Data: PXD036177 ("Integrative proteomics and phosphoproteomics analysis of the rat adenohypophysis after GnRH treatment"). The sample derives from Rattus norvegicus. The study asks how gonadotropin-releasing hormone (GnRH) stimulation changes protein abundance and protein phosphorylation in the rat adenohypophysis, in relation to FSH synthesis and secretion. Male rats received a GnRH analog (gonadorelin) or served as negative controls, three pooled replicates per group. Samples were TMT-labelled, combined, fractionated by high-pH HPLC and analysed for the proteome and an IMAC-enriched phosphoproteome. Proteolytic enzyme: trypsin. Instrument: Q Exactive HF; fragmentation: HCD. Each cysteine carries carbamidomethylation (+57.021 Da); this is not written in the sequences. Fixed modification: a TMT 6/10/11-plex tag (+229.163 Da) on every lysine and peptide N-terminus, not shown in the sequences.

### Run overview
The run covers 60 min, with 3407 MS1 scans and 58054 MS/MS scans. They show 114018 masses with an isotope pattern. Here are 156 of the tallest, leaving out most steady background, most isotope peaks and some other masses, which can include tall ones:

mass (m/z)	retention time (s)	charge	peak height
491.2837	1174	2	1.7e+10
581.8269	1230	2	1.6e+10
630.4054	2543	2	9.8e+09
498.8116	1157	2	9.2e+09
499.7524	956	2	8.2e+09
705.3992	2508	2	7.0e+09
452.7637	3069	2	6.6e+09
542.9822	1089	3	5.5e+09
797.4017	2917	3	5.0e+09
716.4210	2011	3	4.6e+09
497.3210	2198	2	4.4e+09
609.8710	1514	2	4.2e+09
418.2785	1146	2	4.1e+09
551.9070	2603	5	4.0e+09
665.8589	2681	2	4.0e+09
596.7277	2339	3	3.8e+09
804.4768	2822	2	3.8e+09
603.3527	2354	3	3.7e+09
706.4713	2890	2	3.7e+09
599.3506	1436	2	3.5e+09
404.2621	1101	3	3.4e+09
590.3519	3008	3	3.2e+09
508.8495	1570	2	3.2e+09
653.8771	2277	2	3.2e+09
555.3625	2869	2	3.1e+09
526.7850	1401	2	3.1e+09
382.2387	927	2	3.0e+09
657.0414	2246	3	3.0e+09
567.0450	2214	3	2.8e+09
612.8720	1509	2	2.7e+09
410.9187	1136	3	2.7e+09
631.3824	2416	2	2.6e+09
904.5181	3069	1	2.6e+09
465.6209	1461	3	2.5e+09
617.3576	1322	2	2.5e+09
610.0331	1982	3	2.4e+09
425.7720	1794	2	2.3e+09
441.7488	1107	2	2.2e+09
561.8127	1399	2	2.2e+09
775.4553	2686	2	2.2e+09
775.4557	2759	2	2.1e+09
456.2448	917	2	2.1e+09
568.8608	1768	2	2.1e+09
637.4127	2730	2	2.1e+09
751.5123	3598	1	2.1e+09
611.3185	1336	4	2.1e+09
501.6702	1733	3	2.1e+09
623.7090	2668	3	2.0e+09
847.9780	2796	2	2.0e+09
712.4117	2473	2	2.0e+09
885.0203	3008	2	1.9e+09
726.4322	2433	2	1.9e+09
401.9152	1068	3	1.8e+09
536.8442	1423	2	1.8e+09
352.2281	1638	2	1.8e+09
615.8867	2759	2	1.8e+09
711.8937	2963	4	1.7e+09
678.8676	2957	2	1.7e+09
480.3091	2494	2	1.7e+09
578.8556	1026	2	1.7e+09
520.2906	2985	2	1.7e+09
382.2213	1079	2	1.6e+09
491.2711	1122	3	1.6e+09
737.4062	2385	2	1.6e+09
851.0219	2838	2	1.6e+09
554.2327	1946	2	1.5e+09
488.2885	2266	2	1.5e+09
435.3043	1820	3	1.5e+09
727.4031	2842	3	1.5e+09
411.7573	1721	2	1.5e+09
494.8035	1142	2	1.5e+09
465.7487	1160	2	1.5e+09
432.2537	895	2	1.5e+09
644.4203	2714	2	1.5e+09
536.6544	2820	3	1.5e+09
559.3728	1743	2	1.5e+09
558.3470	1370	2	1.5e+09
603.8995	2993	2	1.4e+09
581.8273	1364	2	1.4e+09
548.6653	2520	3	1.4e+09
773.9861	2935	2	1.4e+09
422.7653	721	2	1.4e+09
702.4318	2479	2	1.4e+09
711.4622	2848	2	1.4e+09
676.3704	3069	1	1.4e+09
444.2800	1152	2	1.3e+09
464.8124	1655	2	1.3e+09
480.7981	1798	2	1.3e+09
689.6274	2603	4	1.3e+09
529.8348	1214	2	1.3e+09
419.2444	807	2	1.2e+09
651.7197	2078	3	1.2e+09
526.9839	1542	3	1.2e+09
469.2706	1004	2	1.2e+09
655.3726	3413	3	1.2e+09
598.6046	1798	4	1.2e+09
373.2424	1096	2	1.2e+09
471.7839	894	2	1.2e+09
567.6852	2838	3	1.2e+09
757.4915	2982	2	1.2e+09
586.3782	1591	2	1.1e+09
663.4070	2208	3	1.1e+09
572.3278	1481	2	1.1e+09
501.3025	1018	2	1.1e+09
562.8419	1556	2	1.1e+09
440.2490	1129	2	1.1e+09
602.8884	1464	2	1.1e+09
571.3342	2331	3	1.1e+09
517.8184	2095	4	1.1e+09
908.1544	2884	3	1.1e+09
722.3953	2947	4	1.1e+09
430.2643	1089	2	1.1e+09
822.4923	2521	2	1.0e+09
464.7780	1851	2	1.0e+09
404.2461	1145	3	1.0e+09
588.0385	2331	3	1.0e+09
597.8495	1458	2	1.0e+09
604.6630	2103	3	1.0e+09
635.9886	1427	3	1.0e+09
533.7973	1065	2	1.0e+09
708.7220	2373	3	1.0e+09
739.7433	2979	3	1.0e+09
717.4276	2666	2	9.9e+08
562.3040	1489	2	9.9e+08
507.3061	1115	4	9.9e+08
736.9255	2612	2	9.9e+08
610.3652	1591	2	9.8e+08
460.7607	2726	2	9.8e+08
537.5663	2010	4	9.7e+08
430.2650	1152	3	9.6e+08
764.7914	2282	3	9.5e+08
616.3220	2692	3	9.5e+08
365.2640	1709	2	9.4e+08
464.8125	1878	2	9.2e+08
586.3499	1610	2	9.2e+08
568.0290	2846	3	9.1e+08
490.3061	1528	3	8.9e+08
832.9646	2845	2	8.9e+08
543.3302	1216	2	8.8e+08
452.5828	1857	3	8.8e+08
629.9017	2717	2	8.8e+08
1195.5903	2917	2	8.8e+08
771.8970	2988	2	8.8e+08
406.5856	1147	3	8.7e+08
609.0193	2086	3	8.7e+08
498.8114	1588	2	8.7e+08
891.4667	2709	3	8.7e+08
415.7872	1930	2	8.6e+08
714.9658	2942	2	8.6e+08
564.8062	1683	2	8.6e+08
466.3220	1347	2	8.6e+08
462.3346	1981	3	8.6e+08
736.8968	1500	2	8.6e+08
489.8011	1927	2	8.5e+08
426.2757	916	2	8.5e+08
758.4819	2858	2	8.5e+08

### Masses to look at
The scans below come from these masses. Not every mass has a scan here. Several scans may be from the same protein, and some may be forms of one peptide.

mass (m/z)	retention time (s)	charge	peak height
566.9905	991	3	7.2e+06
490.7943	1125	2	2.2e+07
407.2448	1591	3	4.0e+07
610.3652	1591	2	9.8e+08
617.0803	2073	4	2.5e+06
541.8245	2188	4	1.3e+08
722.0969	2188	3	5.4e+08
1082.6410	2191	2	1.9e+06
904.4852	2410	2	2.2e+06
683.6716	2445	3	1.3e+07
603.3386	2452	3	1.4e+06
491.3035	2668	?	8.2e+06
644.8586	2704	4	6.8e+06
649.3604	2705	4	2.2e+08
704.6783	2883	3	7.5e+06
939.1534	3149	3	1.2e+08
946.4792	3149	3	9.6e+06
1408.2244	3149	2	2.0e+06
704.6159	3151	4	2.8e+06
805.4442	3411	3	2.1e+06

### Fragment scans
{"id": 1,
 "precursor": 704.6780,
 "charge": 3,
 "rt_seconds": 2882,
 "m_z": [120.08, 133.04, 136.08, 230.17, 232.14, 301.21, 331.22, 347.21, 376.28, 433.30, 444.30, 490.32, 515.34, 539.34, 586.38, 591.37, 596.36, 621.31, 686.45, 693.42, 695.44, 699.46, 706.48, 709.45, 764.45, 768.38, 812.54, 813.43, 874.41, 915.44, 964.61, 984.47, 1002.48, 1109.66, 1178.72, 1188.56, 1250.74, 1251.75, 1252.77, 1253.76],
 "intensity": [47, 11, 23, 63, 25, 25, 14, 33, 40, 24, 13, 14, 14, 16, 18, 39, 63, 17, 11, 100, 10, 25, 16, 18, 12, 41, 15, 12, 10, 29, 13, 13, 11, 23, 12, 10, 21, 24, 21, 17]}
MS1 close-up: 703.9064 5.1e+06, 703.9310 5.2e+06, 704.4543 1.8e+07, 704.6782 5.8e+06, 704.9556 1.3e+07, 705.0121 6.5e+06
Annotation: y1 +K 376.28; y2 +Y 539.34; y3 +G 596.36; y4 +P 693.42; y4^2+ 347.21; y5 +A 764.45; b3 +FDE 621.31; b4 +F 768.38; b5 +F 915.44; b6 +S 1002.48; b6-H2O 984.47; imm. F 120.08; imm. C(cam) 133.04; imm. Y 136.08; cleaved tag 230.17
Putative peptide: FDEFFSQ[+0.9840]GCAPGYK
P(correct): 95%
From: Serotransferrin (Tf, P12346)

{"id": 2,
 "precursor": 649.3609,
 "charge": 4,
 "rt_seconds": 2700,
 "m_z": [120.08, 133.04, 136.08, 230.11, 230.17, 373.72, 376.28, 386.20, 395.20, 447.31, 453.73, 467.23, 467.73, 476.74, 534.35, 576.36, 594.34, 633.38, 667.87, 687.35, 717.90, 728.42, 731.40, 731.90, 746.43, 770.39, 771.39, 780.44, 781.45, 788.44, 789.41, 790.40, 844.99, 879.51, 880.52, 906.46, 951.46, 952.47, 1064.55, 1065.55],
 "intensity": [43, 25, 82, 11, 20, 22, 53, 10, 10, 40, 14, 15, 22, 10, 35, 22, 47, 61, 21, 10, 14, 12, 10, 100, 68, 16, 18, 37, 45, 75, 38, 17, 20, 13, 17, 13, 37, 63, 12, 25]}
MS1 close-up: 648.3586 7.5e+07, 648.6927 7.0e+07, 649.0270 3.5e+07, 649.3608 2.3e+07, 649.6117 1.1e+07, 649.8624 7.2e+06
Annotation: y1 +K 376.28; y3 +GT 534.35; y5 +PD 746.43; y5^2+ 373.72; y6 +C 906.46; y6^2+ 453.73; b6^2+ 594.34; b7^2+ +F 667.87; b8^2+ +Q 731.90; b9^2+ +L 788.44; b10^2+ +L 844.99; y5-H2O 728.42; imm. F 120.08; imm. C(cam) 133.04; cleaved tag 230.17
Putative peptide: DLKQEDFQLLCPDGTK
P(correct): 99%
From: Serotransferrin (Tf, P12346)
Probable co-eluting peptide: SPASDTYIVFGEAK, 3+, precursor 648.36. Ions: y2 447.31; y3 576.36; y4 633.38; b5 687.35; y5 780.44; y6 879.51; b7 951.46; b8 1064.55

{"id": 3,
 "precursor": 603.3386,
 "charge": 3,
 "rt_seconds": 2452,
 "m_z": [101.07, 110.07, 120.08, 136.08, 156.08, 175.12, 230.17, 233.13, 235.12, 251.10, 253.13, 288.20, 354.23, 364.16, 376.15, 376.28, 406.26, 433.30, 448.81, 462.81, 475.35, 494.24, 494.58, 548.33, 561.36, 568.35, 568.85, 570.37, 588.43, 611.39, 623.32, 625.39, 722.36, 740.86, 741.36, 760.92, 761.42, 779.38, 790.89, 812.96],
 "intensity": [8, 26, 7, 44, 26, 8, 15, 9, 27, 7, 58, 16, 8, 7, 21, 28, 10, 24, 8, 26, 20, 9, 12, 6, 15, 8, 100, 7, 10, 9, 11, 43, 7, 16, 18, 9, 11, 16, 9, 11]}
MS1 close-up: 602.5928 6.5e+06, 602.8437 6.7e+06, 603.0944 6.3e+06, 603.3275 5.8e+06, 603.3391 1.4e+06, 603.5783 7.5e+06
Annotation: y1 +K 376.28; y2 +G 433.30; y3 +Q 561.36; b5 779.38; imm. Q 101.07; imm. F 120.08; cleaved tag 230.17
Putative peptide: GTDFQ[+0.9840]LNQLQGK
P(correct): 65%
Also possible: GTDFQLN[+0.9840]QLQGK 5%; another sequence or form 30%
From: Serotransferrin (Tf, P12346), if the peptide is right

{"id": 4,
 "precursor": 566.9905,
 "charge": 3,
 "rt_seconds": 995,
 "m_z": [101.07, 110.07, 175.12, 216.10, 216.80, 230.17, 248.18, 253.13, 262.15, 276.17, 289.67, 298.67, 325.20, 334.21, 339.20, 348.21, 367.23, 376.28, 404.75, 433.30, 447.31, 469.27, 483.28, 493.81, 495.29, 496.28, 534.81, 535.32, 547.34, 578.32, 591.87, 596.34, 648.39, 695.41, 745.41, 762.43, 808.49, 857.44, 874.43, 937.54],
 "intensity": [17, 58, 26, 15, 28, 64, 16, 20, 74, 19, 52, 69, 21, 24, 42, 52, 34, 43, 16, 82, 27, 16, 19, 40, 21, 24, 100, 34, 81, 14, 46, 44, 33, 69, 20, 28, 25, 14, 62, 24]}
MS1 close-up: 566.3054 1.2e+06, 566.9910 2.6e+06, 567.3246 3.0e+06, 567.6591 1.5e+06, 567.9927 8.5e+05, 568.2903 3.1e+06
Annotation: y1 +K 376.28; y2 +G 433.30; y3 +N 547.34; y4 +T 648.39; y5 +N 762.43; b1 +H 367.23; b2 +Q 495.29; b3 +T 596.34; b3^2+ 298.67; b4 +V 695.41; b4^2+ 348.21; b5 +L 808.49; b5^2+ 404.75; b6 +E 937.54; b6^2+ 469.27; y5-NH3 745.41; b3-H2O 578.32; b3-H2O^2+ 289.67; b4-H2O^2+ 339.20; internal NT 216.10; imm. Q 101.07; imm. H 110.07; cleaved tag 230.17
Putative peptide: HQTVLENTNGK
P(correct): 99%
From: Serotransferrin (Tf, P12346)

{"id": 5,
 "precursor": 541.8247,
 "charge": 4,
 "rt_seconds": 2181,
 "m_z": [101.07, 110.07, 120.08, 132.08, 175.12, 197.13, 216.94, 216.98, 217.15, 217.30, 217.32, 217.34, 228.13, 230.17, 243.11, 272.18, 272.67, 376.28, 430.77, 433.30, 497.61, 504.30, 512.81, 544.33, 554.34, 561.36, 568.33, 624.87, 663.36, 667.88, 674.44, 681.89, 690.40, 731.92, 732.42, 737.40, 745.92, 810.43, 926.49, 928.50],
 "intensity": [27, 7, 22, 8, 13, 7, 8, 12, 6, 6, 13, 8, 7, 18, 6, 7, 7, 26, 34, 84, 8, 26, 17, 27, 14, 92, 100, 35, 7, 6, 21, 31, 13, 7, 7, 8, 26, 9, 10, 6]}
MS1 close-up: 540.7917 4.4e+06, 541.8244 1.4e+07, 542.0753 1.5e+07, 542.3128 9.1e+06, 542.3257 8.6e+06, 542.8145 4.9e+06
Annotation: y1 +K 376.28; y2 +G 433.30; y2^2+ 217.15; y3 +Q 561.36; y4 +L 674.44; b4^2+ 430.77; b5^2+ +F 504.30; b6^2+ +Q 568.33; b7^2+ +L 624.87; b8^2+ +N 681.89; b9^2+ +Q 745.92; y3-NH3 544.33; y3-NH3^2+ 272.67; b9-NH3^2+ 737.40; internal LN 228.13; internal NQ 243.11; imm. Q 101.07; imm. F 120.08; cleaved tag 230.17
Putative peptide: KGTDFQLNQLQGK
P(correct): 99%
From: Serotransferrin (Tf, P12346)

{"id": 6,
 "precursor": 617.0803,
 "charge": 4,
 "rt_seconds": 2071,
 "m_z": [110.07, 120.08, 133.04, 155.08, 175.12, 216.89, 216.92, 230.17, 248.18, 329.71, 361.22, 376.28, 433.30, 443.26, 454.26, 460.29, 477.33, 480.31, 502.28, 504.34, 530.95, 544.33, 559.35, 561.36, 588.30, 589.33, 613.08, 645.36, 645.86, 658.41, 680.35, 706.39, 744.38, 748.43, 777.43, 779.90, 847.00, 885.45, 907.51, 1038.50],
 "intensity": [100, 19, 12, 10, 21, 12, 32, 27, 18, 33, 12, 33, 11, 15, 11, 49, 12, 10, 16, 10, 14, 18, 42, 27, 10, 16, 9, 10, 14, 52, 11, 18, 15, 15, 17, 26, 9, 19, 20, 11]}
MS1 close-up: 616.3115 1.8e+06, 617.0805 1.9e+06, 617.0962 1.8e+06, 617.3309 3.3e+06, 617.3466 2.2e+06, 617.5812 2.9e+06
Annotation: y1 +R 175.12; y3 +VS 361.22; y4 +V 460.29; y5 +V 559.35; y8 +PNH 907.51; y8^2+ 454.26; y11^2+ +AQA 589.33; y12^2+ +L 645.86; b4 706.39; b5 +A 777.43; b7 +TC 1038.50; b8^2+ +H 588.30; b10^2+ +LA 680.35; b11^2+ +Q 744.38; b12^2+ +A 779.90; b14^2+ +PN 885.45; y4-NH3 443.26; imm. H 110.07; imm. F 120.08; imm. C(cam) 133.04; cleaved tag 230.17
Putative peptide: VTEFATCHLAQAPNHVVVSR
P(correct): 99%
From: Serotransferrin (Tf, P12346)

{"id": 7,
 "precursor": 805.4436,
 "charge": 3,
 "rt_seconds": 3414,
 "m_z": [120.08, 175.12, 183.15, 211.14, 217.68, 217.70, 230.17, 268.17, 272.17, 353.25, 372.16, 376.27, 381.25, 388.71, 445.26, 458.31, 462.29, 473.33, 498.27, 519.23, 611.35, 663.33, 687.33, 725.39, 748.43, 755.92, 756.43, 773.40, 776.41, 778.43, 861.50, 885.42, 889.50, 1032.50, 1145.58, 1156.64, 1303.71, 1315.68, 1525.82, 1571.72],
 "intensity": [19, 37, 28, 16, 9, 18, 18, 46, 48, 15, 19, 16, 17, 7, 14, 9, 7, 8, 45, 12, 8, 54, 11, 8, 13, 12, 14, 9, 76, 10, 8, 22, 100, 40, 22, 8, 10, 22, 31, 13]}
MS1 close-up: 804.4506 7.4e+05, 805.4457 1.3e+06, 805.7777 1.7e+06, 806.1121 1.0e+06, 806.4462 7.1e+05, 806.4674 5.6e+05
Annotation: y1 +R 175.12; y2 +P 272.17; y4 +PE 498.27; y5 +L 611.35; y6 +N 725.39; y7 +C 885.42; y8 +F 1032.50; y9 +L 1145.58; y11 +GL 1315.68; y13 +PI 1525.82; b3 +SAG 445.26; b4 +W[+31.9898] 663.33; b5 +I 776.41; b6 +I 889.50; b9 +PIG 1156.64; a6 861.50; internal IP-CO 183.15; internal IP 211.14; internal PIG 268.17; internal IPIG 381.25; imm. F 120.08; cleaved tag 230.17
Putative peptide: SAGW[+31.9898]IIPIGLLFCNLPEPR
P(correct): 90%
From: Serotransferrin (Tf, P12346)

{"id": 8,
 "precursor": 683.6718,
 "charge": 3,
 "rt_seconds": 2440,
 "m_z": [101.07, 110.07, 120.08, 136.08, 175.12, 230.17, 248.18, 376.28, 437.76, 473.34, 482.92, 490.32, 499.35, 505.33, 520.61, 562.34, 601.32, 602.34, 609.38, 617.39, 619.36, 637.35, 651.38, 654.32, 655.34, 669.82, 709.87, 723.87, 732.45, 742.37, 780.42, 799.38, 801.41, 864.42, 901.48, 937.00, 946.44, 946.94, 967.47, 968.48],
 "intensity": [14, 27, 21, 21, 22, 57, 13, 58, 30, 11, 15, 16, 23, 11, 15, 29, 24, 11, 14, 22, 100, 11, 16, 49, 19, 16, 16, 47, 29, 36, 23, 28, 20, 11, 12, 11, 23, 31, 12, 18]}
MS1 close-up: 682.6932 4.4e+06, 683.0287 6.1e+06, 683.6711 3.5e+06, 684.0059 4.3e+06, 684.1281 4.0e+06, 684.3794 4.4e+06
Annotation: y1 +R 175.12; y5 742.37; b4^2+ 437.76; b8^2+ 654.32; imm. F 120.08; cleaved tag 230.17
Putative peptide: GDKDCTGN[+0.9840]FCLFR
P(correct): 60%
Also possible: another sequence or form 40%
From: Serotransferrin (Tf, P12346), if the peptide is right

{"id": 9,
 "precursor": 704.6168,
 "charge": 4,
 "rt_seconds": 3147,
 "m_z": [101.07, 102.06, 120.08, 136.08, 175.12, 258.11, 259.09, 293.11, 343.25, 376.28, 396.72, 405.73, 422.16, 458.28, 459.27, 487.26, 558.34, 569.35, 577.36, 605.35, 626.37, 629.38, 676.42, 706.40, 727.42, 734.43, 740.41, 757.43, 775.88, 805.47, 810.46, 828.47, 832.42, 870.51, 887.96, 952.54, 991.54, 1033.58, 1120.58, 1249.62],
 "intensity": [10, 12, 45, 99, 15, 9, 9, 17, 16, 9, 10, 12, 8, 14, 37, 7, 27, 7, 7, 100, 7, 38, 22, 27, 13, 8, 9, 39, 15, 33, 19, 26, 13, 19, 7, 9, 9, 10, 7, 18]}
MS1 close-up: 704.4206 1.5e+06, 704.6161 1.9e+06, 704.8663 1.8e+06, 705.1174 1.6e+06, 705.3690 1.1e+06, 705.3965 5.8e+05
Annotation: y1 +R 175.12; y4 +GNI 459.27; y5 +V 558.34; y6 +A 629.38; y7 +Q 757.43; y8 +L 870.51; y9 +Y 1033.58; b1 +L 343.25; b3 +PE 569.35; b4 +G 626.37; b5 +T 727.42; b6 +T 828.47; b7 +Y 991.54; b8 +E 1120.58; b9 +E 1249.62; y7-NH3 740.41; b6-H2O 810.46; internal GAE 258.11; internal EE 259.09; internal YE 293.11; internal YEE 422.16; imm. Q 101.07; imm. E 102.06; imm. Y 136.08
Putative peptide: LPEGTTYEEYLGAEYLQAVGNIR
P(correct): 99%
From: Serotransferrin (Tf, P12346)

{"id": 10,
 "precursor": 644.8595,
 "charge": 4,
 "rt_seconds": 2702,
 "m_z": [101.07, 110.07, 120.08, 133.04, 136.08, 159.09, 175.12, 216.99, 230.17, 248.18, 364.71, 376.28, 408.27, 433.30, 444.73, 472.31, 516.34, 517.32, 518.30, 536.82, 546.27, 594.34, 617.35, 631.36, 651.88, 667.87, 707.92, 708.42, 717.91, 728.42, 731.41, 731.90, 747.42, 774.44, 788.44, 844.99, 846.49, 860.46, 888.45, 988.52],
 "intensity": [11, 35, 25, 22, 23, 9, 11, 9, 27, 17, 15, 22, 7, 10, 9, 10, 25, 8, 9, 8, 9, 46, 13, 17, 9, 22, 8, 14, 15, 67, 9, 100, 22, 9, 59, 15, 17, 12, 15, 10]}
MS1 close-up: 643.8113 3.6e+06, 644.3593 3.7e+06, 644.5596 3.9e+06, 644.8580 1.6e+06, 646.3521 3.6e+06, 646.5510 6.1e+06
Against scan 2, this peptide measures about 18.01 Da lighter. The peaks in common include that scan's b6^2+, b7^2+, b8^2+, b9^2+, b10^2+ and y1. Moved by the same mass, divided by the ion's charge: scan 2's y3 to 516.34, y5 to 728.42, y5^2+ to 364.71, y6 to 888.45, y6^2+ to 444.73.
Annotation: y1 +K 376.28; y3 +GT[-18.0106] 516.34; y4 +D 631.36; y5 +P 728.42; y5^2+ 364.71; y6 +C 888.45; y6^2+ 444.73; b3^2+ +DLK 408.27; b4^2+ +Q 472.31; b5^2+ +E 536.82; b6^2+ +D 594.34; b7^2+ +F 667.87; b8^2+ +Q 731.90; b9^2+ +L 788.44; b10^2+ +L 844.99; imm. Q 101.07; imm. F 120.08; imm. C(cam) 133.04; cleaved tag 230.17
Putative peptide: DLKQEDFQLLCPDGT[-18.0106]K
P(correct): 85%
Also possible: another sequence or form 15%
From: Serotransferrin (Tf, P12346)

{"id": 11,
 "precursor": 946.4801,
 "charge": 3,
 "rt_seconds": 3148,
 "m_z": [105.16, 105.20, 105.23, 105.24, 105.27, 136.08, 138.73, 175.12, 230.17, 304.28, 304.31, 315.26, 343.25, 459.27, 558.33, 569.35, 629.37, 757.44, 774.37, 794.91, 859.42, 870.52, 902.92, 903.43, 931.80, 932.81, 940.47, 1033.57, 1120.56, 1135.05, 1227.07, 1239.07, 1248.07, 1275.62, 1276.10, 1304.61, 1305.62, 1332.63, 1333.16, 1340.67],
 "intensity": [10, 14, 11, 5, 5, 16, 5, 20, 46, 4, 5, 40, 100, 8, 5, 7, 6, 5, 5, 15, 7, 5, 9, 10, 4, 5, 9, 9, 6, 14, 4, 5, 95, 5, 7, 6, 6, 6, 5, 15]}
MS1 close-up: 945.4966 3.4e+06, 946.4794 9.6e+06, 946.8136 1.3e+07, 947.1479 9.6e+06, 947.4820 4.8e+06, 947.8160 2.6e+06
Annotation: y1 +R 175.12; y4 +GNI 459.27; y5 +V 558.33; y6 +A 629.37; y7 +Q 757.44; y8 +L 870.52; y9 +Y 1033.57; y15^2+ 859.42; y20^2+ 1135.05; y22^2+ +PE 1248.07; b1 +L 343.25; b3 +PE 569.35; b8 1120.56; y22-H2O^2+ 1239.07; a1 315.26; prec-H2O^3+ 940.47; imm. Y 136.08; cleaved tag 230.17
Putative peptide: LPEGTTYEEYLGAEYLQAVGNIR and a sodium ion in place of a proton (+21.982 Da), position not fixed by the fragments
P(correct): 40%
Also possible: another sequence or form 60%
From: Serotransferrin (Tf, P12346), if the peptide is right

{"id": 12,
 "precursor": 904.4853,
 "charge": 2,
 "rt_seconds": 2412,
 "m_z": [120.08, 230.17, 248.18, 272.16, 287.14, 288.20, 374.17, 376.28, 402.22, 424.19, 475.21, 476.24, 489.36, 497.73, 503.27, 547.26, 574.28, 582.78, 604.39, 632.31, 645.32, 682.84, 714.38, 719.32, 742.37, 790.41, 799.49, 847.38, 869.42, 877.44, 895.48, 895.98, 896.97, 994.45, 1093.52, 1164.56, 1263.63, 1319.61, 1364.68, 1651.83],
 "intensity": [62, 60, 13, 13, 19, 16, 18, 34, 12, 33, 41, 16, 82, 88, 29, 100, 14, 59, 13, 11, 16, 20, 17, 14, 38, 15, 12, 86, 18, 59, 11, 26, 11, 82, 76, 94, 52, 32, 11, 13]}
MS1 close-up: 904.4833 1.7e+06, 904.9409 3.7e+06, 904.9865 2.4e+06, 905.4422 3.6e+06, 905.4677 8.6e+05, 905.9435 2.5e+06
Annotation: y1 +K 376.28; y2 +L 489.36; y3 +N[+0.9840] 604.39; b3 +ASD 503.27; b6 +SSI 790.41; b10 1319.61; prec-H2O^2+ 895.48; prec-NH3^2+ 895.98; cleaved tag 230.17
Putative peptide: ASDSSINWNN[+0.9840]LK
P(correct): 75%
Also possible: another sequence or form 25%
From: Serotransferrin (Tf, P12346), if the peptide is right

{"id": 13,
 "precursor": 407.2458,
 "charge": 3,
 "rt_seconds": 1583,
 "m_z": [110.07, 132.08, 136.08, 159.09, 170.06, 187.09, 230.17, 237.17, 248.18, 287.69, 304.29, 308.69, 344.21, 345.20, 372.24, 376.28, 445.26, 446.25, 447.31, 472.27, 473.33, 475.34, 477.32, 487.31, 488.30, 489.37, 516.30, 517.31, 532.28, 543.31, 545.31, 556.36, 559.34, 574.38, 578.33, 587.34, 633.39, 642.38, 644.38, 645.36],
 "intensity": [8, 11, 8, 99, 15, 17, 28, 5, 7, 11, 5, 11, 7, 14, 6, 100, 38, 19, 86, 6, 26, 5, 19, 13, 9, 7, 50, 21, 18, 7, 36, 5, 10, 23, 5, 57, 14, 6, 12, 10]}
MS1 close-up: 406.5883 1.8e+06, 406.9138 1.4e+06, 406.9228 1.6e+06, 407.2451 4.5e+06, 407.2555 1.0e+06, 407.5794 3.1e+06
Annotation: y1 +K 376.28; y2 +A 447.31; y3 +W 633.39; b1 +N 344.21; b2 +T 445.26; b3 +A 516.30; b4 +A 587.34; y3-NH3^2+ 308.69; a3 488.30; a4 559.34; imm. W 159.09; cleaved tag 230.17
Putative peptide: NTAAWAK
P(correct): 98%
From: Serotransferrin (Tf, P12346)

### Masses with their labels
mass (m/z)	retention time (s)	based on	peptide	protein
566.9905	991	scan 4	HQTVLENTNGK	Tf
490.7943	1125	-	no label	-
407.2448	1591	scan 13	NTAAWAK	Tf
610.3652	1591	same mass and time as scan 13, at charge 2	NTAAWAK	Tf
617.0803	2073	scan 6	VTEFATCHLAQAPNHVVVSR	Tf
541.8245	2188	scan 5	KGTDFQLNQLQGK	Tf
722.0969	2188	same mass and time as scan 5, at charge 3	KGTDFQLNQLQGK	Tf
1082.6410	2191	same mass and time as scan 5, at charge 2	KGTDFQLNQLQGK	Tf
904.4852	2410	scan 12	ASDSSINWNN[+0.9840]LK (uncertain)	Tf, if the peptide is right
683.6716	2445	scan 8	GDKDCTGN[+0.9840]FCLFR (uncertain)	Tf, if the peptide is right
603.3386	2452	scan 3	GTDFQ[+0.9840]LNQLQGK (uncertain)	Tf, if the peptide is right
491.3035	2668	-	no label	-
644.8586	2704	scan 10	DLKQEDFQLLCPDGT[-18.0106]K	Tf
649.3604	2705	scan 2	DLKQEDFQLLCPDGTK	Tf
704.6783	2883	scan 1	FDEFFSQ[+0.9840]GCAPGYK	Tf
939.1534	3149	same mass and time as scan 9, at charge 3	LPEGTTYEEYLGAEYLQAVGNIR	Tf
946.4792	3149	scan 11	LPEGTTYEEYLGAEYLQAVGNIR and a sodium ion in place of a proton (+21.982 Da), position not fixed by the fragments (only a guess)	Tf, if the peptide is right
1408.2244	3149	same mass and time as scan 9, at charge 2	LPEGTTYEEYLGAEYLQAVGNIR	Tf
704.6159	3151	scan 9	LPEGTTYEEYLGAEYLQAVGNIR	Tf
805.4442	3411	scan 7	SAGW[+31.9898]IIPIGLLFCNLPEPR	Tf

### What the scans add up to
- Scans 1, 2, 4, 5, 6, 7, 9, 10 and 13: 8 peptides of Serotransferrin (Tf, P12346). These scans cover residues 122-134, 144-162, 497-510, 554-587, 590-609 and 660-682 of its 698 residues. Scans 3, 8, 11 and 12 may belong here too.